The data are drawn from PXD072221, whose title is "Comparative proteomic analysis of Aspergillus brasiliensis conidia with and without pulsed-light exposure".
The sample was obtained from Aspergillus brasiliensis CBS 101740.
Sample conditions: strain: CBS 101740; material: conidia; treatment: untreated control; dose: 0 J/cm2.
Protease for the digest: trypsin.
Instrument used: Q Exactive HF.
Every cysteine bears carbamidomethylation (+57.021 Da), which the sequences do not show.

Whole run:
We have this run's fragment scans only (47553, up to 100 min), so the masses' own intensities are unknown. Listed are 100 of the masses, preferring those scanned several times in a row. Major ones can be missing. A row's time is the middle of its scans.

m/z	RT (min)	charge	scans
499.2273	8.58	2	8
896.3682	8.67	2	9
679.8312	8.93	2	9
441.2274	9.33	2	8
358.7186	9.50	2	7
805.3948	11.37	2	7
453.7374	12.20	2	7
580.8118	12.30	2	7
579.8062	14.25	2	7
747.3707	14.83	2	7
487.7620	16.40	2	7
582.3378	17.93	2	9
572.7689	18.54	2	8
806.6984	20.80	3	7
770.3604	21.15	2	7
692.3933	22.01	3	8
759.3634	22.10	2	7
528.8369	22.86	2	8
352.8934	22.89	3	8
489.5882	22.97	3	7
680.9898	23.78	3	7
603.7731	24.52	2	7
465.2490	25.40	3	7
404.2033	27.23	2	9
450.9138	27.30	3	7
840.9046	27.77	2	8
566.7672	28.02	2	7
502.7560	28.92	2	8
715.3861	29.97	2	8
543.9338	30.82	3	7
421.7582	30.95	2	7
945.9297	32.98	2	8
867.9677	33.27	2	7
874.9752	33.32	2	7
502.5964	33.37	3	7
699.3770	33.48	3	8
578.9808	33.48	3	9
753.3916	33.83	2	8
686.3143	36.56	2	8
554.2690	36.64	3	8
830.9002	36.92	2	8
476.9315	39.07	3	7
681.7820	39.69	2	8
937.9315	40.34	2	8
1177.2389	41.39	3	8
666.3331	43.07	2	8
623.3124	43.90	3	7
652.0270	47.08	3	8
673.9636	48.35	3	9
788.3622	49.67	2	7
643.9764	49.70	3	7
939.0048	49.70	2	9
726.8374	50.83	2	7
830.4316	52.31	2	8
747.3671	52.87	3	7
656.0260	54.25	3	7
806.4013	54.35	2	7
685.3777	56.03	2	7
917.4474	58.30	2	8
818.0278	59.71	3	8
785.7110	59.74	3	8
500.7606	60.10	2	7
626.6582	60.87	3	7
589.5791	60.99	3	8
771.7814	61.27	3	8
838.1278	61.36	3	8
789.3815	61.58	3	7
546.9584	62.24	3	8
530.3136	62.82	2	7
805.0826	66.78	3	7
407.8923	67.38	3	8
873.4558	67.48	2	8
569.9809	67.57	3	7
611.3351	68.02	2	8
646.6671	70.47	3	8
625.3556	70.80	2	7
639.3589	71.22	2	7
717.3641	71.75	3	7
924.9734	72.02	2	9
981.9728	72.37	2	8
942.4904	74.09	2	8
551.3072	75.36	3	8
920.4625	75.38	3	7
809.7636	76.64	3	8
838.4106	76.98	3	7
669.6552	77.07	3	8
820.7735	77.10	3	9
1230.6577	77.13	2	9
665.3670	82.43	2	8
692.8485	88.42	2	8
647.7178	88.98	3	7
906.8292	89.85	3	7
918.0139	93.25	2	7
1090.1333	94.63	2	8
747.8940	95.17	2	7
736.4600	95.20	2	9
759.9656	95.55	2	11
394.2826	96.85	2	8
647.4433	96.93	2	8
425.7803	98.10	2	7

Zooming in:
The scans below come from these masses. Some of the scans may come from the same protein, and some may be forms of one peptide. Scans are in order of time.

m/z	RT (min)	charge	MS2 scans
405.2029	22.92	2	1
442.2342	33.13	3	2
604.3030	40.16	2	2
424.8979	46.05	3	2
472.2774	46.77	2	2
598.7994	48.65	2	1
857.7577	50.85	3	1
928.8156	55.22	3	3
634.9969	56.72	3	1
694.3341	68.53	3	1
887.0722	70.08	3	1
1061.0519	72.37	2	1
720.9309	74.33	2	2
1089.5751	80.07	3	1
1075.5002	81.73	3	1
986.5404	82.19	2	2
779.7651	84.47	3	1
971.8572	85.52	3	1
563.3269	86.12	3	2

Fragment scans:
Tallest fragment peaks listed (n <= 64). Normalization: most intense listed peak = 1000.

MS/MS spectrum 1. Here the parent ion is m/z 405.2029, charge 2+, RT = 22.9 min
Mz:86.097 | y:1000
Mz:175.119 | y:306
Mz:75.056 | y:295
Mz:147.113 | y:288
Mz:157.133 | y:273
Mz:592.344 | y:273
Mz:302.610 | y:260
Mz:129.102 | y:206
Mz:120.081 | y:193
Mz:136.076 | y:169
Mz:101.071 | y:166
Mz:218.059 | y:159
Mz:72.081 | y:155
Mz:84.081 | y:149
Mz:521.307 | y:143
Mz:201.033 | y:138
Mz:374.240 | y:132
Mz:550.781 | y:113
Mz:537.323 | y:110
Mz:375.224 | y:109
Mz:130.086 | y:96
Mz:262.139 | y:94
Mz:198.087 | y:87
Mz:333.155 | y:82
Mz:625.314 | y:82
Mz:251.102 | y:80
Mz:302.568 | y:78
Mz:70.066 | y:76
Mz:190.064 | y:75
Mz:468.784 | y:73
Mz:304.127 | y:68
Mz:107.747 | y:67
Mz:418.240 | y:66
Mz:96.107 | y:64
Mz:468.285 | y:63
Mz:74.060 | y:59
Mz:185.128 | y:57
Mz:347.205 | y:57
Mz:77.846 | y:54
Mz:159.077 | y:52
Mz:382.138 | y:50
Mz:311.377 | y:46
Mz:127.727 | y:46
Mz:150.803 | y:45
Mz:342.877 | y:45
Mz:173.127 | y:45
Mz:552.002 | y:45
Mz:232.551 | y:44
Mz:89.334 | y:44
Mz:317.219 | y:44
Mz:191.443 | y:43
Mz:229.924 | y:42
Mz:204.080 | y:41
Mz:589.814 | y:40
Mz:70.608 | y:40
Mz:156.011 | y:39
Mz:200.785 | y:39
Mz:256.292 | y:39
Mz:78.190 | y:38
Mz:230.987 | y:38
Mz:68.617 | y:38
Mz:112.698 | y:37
Matched peaks: 147.113 [y1 +K], 317.219 [y3 +GI], 374.240 [y4 +G], 521.307 [y5 +F], 592.344 [y6 +A], 218.059 [b2 +GC], 129.102 [y1-H2O], 130.086 [y1-NH3], 190.064 [a2], 333.155 [int AFGG], 84.081 [imm(K-NH3)], 86.097 [imm(L/I)], 120.081 [imm(F)]
Best candidate: GCAFGGIK
Certainty: 0.99

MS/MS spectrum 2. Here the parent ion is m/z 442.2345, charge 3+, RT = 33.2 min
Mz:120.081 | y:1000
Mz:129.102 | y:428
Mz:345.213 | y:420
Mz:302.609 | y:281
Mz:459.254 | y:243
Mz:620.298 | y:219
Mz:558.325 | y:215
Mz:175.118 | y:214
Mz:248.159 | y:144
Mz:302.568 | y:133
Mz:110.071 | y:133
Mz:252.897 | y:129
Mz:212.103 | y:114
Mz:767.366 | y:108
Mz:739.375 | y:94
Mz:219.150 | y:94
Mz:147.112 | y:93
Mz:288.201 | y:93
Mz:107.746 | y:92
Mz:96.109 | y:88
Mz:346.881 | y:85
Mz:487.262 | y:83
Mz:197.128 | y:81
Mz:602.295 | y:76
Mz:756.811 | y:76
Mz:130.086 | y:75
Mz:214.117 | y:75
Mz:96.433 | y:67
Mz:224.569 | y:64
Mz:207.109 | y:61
Matched peaks: 147.112 [y1 +K], 248.159 [y2 +T], 345.213 [y3 +P], 459.254 [y4 +N], 558.325 [y5 +V], 620.298 [b6], 767.366 [b7 +F], 129.102 [y1-H2O], 130.086 [y1-NH3], 487.262 [b5-H2O], 602.295 [b6-H2O], 739.375 [a7], 212.103 [int NP], 214.117 [int VN], 120.081 [imm(F)]
Best candidate: KFGATDFVNPTK
Certainty: 0.99

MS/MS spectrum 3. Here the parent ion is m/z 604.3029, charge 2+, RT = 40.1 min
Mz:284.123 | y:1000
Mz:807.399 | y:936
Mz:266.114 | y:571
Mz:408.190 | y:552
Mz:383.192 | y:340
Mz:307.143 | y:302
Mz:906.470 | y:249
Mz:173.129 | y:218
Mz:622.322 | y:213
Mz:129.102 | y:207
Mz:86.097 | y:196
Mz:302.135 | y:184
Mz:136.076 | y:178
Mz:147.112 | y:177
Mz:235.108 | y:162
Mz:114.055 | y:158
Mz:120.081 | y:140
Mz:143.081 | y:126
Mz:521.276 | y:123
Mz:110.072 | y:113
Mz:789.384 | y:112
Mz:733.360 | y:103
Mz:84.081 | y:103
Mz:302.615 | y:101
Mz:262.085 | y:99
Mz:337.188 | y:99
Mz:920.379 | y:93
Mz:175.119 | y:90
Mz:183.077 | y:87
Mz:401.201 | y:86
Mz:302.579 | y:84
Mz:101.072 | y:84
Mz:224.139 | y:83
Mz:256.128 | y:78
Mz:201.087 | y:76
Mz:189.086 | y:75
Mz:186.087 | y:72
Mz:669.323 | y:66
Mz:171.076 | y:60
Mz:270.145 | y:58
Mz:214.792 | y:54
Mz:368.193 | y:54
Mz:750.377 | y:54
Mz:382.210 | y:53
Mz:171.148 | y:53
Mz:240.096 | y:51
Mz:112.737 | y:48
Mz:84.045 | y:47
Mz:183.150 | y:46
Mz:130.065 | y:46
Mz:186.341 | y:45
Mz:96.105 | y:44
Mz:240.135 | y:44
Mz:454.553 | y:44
Matched peaks: 147.112 [y1 +K], 307.143 [y2 +C], 408.190 [y3 +T], 521.276 [y4 +I], 622.322 [y5 +T], 750.377 [y6 +Q], 807.399 [y7 +G], 906.470 [y8 +V], 114.055 [b1 +[Acetyl]-A], 201.087 [b2 +S], 302.135 [b3 +T], 401.201 [b4 +V], 129.102 [y1-H2O], 733.360 [y6-NH3], 789.384 [y7-H2O], 183.077 [b2-H2O], 284.123 [b3-H2O], 383.192 [b4-H2O], 669.323 [b7-H2O], 171.076 [int ST-H2O], 186.087 [int GQ], 189.086 [int ST], 262.085 [int TC], 84.045 [imm(Q-NH3)], 84.081 [imm(K-NH3)], 86.097 [imm(L/I)], 101.072 [imm(Q)]
Best candidate: [Acetyl]-ASTVGQTITCK
Certainty: 0.99

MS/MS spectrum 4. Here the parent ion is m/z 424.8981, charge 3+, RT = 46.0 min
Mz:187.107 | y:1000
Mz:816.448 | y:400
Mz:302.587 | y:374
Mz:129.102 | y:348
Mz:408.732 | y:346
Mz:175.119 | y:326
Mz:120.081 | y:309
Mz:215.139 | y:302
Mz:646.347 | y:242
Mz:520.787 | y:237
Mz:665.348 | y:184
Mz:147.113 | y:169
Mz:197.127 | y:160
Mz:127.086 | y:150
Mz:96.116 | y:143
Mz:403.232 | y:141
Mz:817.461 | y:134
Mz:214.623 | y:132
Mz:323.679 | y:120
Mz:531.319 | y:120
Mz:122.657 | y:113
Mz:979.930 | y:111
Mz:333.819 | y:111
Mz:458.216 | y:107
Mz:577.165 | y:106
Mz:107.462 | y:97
Matched peaks: 175.119 [y1 +R], 403.232 [y3 +ID], 531.319 [y4 +K], 646.347 [y5 +D], 323.679 [y5^2], 816.448 [y7 +GL], 408.732 [y7^2], 520.787 [y9-H2O^2], 187.107 [a2]
Best candidate: DVEIGLDKIDR
Certainty: 0.99

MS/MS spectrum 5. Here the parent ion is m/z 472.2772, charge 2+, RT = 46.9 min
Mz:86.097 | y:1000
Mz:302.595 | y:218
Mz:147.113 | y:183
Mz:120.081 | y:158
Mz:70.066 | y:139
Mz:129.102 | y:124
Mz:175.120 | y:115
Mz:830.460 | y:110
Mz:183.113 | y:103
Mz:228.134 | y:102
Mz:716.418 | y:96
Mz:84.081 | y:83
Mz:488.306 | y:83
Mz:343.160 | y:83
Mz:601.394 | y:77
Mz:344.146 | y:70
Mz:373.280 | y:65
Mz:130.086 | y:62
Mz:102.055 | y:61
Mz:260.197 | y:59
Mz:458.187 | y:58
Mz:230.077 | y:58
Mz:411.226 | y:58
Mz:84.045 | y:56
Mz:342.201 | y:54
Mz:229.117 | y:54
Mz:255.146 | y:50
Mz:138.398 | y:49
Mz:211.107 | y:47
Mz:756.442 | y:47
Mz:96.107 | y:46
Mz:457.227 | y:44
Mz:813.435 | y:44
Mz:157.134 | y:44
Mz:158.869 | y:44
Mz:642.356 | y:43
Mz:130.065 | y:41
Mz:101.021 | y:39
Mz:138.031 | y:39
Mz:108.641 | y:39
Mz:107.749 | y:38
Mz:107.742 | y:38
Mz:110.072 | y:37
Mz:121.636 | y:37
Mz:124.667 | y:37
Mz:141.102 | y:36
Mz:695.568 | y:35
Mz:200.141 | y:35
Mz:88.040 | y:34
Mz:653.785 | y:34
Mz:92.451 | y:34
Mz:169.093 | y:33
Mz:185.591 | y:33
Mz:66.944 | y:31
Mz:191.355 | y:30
Matched peaks: 147.113 [y1 +K], 260.197 [y2 +I], 373.280 [y3 +L], 488.306 [y4 +D], 601.394 [y5 +I], 716.418 [y6 +D], 830.460 [y7 +N], 228.134 [b2 +LN], 343.160 [b3 +D], 129.102 [y1-H2O], 130.086 [y1-NH3], 813.435 [y7-NH3], 211.107 [b2-NH3], 200.141 [a2], 229.117 [int DI], 230.077 [int ND], 342.201 [int IDL], 344.146 [int DID], 457.227 [int DIDL], 458.187 [int NDID], 84.081 [imm(K-NH3)], 86.097 [imm(L/I)], 88.040 [imm(D)]
Best candidate: LNDIDLIK
Certainty: 0.99

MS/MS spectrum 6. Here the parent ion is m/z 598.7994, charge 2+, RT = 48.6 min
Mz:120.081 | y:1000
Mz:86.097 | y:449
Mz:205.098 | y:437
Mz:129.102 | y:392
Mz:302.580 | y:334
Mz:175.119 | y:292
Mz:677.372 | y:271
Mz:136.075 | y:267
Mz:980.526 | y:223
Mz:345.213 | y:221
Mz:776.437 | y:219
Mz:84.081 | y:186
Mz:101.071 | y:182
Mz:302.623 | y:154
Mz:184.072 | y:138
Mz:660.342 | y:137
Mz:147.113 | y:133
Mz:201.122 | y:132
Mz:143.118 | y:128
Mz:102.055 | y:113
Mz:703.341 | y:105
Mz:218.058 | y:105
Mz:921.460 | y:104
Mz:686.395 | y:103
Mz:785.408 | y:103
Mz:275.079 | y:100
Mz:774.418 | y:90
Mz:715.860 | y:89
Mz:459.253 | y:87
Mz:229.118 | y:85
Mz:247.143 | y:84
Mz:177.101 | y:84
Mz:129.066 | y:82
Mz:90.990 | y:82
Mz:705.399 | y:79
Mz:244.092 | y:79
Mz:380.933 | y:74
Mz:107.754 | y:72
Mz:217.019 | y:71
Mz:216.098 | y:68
Against scan 2, this peptide measures about 128.10 Da lighter. Shared peaks include scan 2's y1, y3 and y4.
Matched peaks: 147.113 [y1 +K], 345.213 [y3 +PT], 459.253 [y4 +N], 705.399 [y6 +FV], 921.460 [y8 +TD], 205.098 [b2 +FG], 129.102 [y1-H2O], 177.101 [a2], 84.081 [imm(K-NH3)], 120.081 [imm(F)]
Best candidate: FGATDFVNPTK
Certainty: 0.99
Another precursor seems to contribute: GCGFVQFVQR/2 at m/z 599.30, with 175.119 [y1], 218.058 [b2], 275.079 [b3], 677.372 [y5], 776.437 [y6], 980.526 [y8]

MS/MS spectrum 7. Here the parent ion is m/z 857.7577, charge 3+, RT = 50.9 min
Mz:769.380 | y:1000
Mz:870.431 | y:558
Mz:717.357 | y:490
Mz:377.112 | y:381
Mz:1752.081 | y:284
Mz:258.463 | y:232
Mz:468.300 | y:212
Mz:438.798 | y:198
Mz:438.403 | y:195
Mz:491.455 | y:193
Matched peaks: 769.380 [y8], 870.431 [y9 +T], 377.112 [b3 +TCD], 717.357 [b6 +IKV]
Best candidate: TCDIKVPTQDINWQTPQGGEGPK isolated at M+2
Certainty: 0.55

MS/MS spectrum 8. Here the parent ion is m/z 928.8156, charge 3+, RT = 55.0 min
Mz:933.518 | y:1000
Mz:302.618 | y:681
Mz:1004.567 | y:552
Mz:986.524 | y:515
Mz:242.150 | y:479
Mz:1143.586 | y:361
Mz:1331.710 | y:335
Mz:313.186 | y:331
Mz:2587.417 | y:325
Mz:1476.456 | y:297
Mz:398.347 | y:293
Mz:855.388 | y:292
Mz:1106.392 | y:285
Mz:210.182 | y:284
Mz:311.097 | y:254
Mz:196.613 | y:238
Matched peaks: 933.518 [y8], 1004.567 [y9 +A], 986.524 [y18^2], 1143.586 [y22^2], 242.150 [b3 +AAV], 313.186 [b4 +A]
Best candidate: AAVAWGAGEPLSVEDVEVAPPKAHEVR
Certainty: 0.60

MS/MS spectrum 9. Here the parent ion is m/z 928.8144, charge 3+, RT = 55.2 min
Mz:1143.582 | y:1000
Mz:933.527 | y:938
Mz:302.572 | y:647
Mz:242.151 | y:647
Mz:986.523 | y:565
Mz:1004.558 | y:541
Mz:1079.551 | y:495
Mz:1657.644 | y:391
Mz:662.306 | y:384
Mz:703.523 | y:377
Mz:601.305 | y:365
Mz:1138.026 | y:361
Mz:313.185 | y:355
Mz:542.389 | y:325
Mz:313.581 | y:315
Matched peaks: 933.527 [y8], 1004.558 [y9 +A], 986.523 [y18^2], 1079.551 [y20^2 +GE], 1143.582 [y22^2 +GA], 242.151 [b3 +AAV], 313.185 [b4 +A]
Best candidate: AAVAWGAGEPLSVEDVEVAPPKAHEVR
Certainty: 0.90

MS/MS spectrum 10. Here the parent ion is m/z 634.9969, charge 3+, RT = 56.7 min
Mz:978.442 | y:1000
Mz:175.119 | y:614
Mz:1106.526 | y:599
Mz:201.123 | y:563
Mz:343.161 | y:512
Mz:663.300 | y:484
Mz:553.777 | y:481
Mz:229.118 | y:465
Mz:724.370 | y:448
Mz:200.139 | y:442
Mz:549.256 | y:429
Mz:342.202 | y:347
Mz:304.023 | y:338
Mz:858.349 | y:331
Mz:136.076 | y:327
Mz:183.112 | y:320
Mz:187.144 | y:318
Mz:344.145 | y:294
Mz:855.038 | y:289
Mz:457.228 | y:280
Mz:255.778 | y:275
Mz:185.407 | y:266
Matched peaks: 175.119 [y1 +R], 549.256 [y5], 663.300 [y6 +N], 978.442 [y9 +SDI], 1106.526 [y10 +K], 553.777 [y10^2], 724.370 [y13^2 +DLI], 343.161 [b3 +LND], 200.139 [a2], 201.123 [int DI-CO], 229.118 [int DI], 342.202 [int IDL], 344.145 [int DID], 457.228 [int DIDL]
Best candidate: LNDIDLIKSDINATSDR
Certainty: 0.90

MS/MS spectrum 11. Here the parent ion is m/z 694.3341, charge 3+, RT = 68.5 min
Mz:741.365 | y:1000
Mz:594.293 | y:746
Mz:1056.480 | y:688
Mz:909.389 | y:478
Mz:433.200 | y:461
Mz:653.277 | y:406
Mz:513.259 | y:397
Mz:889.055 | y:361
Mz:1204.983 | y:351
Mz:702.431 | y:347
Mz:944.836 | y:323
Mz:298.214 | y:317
Matched peaks: 433.200 [y4], 653.277 [y6 +GY], 909.389 [y9 +ANA], 1056.480 [y10 +F], 594.293 [b6], 741.365 [b7 +F], 513.259 [b10^2 +VNA]
Best candidate: HNLASAFVNAFANAGYGNDK
Certainty: 0.90

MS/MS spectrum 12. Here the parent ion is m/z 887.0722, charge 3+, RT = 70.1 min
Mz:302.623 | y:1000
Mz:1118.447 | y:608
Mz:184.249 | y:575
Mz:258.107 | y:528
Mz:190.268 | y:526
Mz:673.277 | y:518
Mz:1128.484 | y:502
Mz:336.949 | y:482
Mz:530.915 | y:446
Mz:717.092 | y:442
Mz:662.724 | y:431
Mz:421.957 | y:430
Matched peaks: no ion series assigned
Best candidate: none found

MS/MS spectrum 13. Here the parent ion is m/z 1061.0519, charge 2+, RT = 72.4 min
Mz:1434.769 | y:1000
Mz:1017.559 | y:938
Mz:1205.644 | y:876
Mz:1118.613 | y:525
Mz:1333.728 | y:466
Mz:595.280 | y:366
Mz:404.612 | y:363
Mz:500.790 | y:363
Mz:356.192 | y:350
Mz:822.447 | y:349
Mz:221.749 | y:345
Matched peaks: 595.280 [y5], 1017.559 [y9], 1118.613 [y10 +T], 1205.644 [y11 +S], 1333.728 [y12 +Q], 1434.769 [y13 +T]
Best candidate: TITGWQTQSTPVLLAYGER
Certainty: 0.90

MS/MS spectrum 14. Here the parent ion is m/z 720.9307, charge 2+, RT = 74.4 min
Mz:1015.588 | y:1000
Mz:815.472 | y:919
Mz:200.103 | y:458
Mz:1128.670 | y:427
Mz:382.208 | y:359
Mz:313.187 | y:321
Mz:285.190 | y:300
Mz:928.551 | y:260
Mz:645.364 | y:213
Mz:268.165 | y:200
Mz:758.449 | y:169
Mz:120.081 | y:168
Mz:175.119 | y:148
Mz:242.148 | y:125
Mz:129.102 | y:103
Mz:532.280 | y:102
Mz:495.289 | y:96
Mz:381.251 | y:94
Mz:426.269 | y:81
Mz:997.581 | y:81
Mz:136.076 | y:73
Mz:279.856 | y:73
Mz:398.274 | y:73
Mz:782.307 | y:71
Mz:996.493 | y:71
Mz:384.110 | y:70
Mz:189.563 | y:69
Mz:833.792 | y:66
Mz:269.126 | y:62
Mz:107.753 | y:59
Matched peaks: 175.119 [y1 +R], 532.280 [y5], 645.364 [y6 +L], 758.449 [y7 +I], 815.472 [y8 +G], 928.551 [y9 +I], 1015.588 [y10 +S], 1128.670 [y11 +L], 200.103 [b3 +AGA], 313.187 [b4 +L], 426.269 [b5 +L], 997.581 [y10-H2O], 495.289 [b6-H2O], 285.190 [a4], 398.274 [a5], 242.148 [int GAL]
Best candidate: AGALLSIGILNSGVR
Certainty: 0.99

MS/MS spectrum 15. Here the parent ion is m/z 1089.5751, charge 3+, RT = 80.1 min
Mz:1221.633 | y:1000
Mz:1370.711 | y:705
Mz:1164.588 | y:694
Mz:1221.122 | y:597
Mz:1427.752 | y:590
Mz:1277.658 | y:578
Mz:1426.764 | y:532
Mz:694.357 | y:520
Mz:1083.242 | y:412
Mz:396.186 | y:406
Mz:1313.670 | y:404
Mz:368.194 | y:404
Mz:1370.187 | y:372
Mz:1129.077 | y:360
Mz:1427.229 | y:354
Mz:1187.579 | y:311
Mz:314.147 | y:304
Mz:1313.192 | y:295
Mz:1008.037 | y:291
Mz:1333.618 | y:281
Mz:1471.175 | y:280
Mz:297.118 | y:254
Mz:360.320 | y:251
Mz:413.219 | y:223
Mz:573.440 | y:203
Matched peaks: 1129.077 [y21^2], 1164.588 [y22^2 +A], 1221.122 [y23^2 +L], 1277.658 [y24^2 +L], 1313.192 [y25^2 +A], 1370.711 [y26^2 +N[Deamidated]], 1427.229 [y27^2 +I], 314.147 [b4], 413.219 [b5 +V], 297.118 [b4-NH3], 396.186 [b5-NH3], 694.357 [b8-H2O], 1083.242 [parent-H2O^3], 1221.633 [y23^2+i]
Best candidate: QGGAVIN[Deamidated]ALLAQDADVEILAVTRNPQSGTSQK isolated at M+1
Certainty: 0.80
Competing matches: QGGAVINALLAQDADVEILAVTRNPQSGTSQK isolated at M+2 (0.05)

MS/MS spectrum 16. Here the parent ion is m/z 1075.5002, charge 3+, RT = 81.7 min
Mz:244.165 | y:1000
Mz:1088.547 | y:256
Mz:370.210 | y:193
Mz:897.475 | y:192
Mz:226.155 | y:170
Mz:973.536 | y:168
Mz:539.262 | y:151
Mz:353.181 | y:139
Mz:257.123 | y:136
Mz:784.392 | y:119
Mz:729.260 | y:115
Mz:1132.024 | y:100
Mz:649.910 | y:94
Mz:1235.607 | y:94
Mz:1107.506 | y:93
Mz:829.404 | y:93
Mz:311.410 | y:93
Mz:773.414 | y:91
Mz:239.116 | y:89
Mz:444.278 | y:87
Matched peaks: 244.165 [y2 +PK], 444.278 [y4 +SI], 773.414 [y7 +NNT], 973.536 [y9 +SL], 1088.547 [y10 +D], 1235.607 [y11 +M[Oxidation]], 257.123 [b2 +QQ], 370.210 [b3 +I], 784.392 [b6 +WLD], 897.475 [b7 +L], 226.155 [y2-H2O], 239.116 [b2-H2O], 353.181 [b3-NH3], 539.262 [b4-NH3]
Best candidate: QQIWLDLPEEEEDQSFM[Oxidation]DSLNNTSIPK isolated at M+2
Certainty: 0.85

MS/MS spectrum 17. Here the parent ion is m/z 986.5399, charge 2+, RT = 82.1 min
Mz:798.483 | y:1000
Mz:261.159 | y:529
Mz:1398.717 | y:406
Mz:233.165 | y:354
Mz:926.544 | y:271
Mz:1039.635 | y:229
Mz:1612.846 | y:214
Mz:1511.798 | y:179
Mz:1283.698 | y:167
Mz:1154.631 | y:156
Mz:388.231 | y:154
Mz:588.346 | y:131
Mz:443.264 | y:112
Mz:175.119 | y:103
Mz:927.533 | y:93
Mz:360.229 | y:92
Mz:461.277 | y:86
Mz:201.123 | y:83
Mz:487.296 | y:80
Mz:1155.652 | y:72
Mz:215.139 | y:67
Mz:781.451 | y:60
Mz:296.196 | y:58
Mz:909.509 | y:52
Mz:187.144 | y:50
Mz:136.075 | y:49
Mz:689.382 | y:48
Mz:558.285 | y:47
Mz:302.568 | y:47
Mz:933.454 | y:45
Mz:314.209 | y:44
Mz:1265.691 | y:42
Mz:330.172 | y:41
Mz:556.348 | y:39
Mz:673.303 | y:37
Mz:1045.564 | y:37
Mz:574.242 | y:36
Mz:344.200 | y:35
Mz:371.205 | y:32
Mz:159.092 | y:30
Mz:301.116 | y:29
Matched peaks: 175.119 [y1 +R], 388.231 [y3 +NV], 487.296 [y4 +V], 588.346 [y5 +T], 798.483 [y7 +PL], 926.544 [y8 +Q], 1039.635 [y9 +L], 1154.631 [y10 +D], 1283.698 [y11 +E], 1398.717 [y12 +D], 1511.798 [y13 +L], 1612.846 [y14 +T], 261.159 [b2 +FL], 360.229 [b3 +V], 461.277 [b4 +T], 689.382 [b6 +LD], 933.454 [b8 +ED], 371.205 [y3-NH3], 781.451 [y7-NH3], 909.509 [y8-NH3], 1265.691 [y11-H2O], 443.264 [b4-H2O], 556.348 [b5-H2O], 233.165 [a2], 187.144 [int TL-CO], 201.123 [int VT], 215.139 [int TL], 296.196 [int LVT-H2O], 314.209 [int LVT]
Best candidate: FLVTLDEDLQPLTVNVR
Certainty: 0.99

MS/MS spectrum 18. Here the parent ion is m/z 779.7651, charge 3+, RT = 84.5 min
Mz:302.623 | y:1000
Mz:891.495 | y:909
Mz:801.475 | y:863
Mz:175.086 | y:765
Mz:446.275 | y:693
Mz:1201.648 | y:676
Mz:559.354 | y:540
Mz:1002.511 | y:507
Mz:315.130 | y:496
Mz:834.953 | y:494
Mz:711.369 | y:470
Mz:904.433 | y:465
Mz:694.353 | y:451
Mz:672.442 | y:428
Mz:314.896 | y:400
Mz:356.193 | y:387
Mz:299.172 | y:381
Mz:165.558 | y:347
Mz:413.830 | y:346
Matched peaks: 446.275 [y4], 559.354 [y5 +L], 672.442 [y6 +I], 801.475 [y7 +E], 1201.648 [y11], 711.369 [b8], 694.353 [b8-NH3], 299.172 [int INA], 315.130 [int AQD]
Best candidate: QGGAVINALLAQDADVEILAVTR
Certainty: 0.90

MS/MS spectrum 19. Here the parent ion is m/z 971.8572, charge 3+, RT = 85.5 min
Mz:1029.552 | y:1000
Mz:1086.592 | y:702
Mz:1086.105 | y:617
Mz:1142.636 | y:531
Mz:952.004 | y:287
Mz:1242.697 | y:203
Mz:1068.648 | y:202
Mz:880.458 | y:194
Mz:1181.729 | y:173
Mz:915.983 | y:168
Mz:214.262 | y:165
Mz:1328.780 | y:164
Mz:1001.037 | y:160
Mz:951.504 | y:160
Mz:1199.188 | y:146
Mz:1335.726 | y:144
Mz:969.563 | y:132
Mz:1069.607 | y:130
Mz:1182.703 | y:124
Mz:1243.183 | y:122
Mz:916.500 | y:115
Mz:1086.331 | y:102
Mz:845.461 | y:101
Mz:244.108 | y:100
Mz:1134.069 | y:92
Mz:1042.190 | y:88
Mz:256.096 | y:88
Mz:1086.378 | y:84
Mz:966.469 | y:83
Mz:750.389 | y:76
Matched peaks: 915.983 [y17^2], 951.504 [y18^2 +A], 1001.037 [y19^2 +V], 1029.552 [y20^2 +G], 1086.105 [y21^2 +I], 1142.636 [y22^2 +I], 1199.188 [y23^2 +I], 1242.697 [y24^2 +S], 1335.726 [y26^2 +GE], 244.108 [b2 +GW], 952.004 [y18^2+i]
Best candidate: GWGESIIIGVAAAGQEISTRPFQLVTGR
Certainty: 0.90

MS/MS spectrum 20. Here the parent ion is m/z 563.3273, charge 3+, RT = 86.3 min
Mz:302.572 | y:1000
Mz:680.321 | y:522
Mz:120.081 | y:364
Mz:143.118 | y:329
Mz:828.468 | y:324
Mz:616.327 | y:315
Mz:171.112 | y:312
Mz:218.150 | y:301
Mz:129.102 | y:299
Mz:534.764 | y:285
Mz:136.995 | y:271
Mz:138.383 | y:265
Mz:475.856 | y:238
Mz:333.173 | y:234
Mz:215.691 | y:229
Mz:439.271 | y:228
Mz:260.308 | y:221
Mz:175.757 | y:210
Matched peaks: 218.150 [y2 +AK], 333.173 [y3 +D], 680.321 [y6 +SM[Oxidation]I], 171.112 [b2 +VA], 129.102 [y1-H2O], 616.327 [y6-CH4SO], 143.118 [a2]
Best candidate: VAAAGLLTVLVSM[Oxidation]IDAK
Certainty: 0.90

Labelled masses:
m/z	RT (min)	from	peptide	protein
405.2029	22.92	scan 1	GCAFGGIK	S-(hydroxymethyl)glutathione dehydrogenase (A0A1L9U8G9)
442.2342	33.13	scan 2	KFGATDFVNPTK	S-(hydroxymethyl)glutathione dehydrogenase (A0A1L9U8G9)
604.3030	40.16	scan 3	[Acetyl]-ASTVGQTITCK	S-(hydroxymethyl)glutathione dehydrogenase (A0A1L9U8G9)
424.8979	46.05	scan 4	DVEIGLDKIDR	26S proteasome regulatory subunit RPN1 (A0A1L9UFP5)
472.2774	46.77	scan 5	LNDIDLIK	26S proteasome regulatory subunit RPN1 (A0A1L9UFP5)
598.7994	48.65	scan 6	FGATDFVNPTK	S-(hydroxymethyl)glutathione dehydrogenase (A0A1L9U8G9)
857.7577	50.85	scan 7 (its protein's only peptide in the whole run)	TCDIKVPTQDINWQTPQGGEGPK isolated at M+2 (uncertain)	Electron transfer flavoprotein-ubiquinone oxidoreductase (A0A1L9UK02), if the peptide is right (rests on one peptide)
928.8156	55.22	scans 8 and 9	AAVAWGAGEPLSVEDVEVAPPKAHEVR	S-(hydroxymethyl)glutathione dehydrogenase (A0A1L9U8G9)
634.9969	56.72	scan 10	LNDIDLIKSDINATSDR	26S proteasome regulatory subunit RPN1 (A0A1L9UFP5)
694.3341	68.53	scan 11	HNLASAFVNAFANAGYGNDK	26S proteasome regulatory subunit RPN1 (A0A1L9UFP5)
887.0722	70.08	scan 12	unknown	-
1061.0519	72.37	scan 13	TITGWQTQSTPVLLAYGER	26S proteasome regulatory subunit RPN1 (A0A1L9UFP5)
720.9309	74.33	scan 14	AGALLSIGILNSGVR	26S proteasome regulatory subunit RPN1 (A0A1L9UFP5)
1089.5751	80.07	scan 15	QGGAVIN[Deamidated]ALLAQDADVEILAVTRNPQSGTSQK isolated at M+1 (uncertain)	NmrA-like domain-containing protein (A0A1L9UZQ4)
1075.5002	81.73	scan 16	QQIWLDLPEEEEDQSFM[Oxidation]DSLNNTSIPK isolated at M+2	26S proteasome regulatory subunit RPN1 (A0A1L9UFP5)
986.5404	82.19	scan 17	FLVTLDEDLQPLTVNVR	26S proteasome regulatory subunit RPN1 (A0A1L9UFP5)
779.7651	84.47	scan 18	QGGAVINALLAQDADVEILAVTR	NmrA-like domain-containing protein (A0A1L9UZQ4)
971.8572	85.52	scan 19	GWGESIIIGVAAAGQEISTRPFQLVTGR	S-(hydroxymethyl)glutathione dehydrogenase (A0A1L9U8G9)
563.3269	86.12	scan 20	VAAAGLLTVLVSM[Oxidation]IDAK	26S proteasome regulatory subunit RPN1 (A0A1L9UFP5)

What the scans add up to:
- Scans 1, 2, 3, 6, 9 and 19: 6 peptides of S-(hydroxymethyl)glutathione dehydrogenase (ASPBRDRAFT_33715, A0A1L9U8G9). These scans cover residues 2-39, 237-248, 289-316 and 320-327 of its 379 residues. Scan 8 may belong here too.
- Scans 4, 5, 10, 11, 13, 14, 16, 17 and 20: 9 peptides of 26S proteasome regulatory subunit RPN1 (ASPBRDRAFT_128498, A0A1L9UFP5). These scans cover residues 288-304, 317-343, 384-403, 437-447, 458-472, 793-809, 831-847 and 863-881 of its 914 residues.
- Scans 15 and 18: 2 peptides of NmrA-like domain-containing protein (ASPBRDRAFT_36379, A0A1L9UZQ4). These scans cover residues 14-45 of its 100 residues.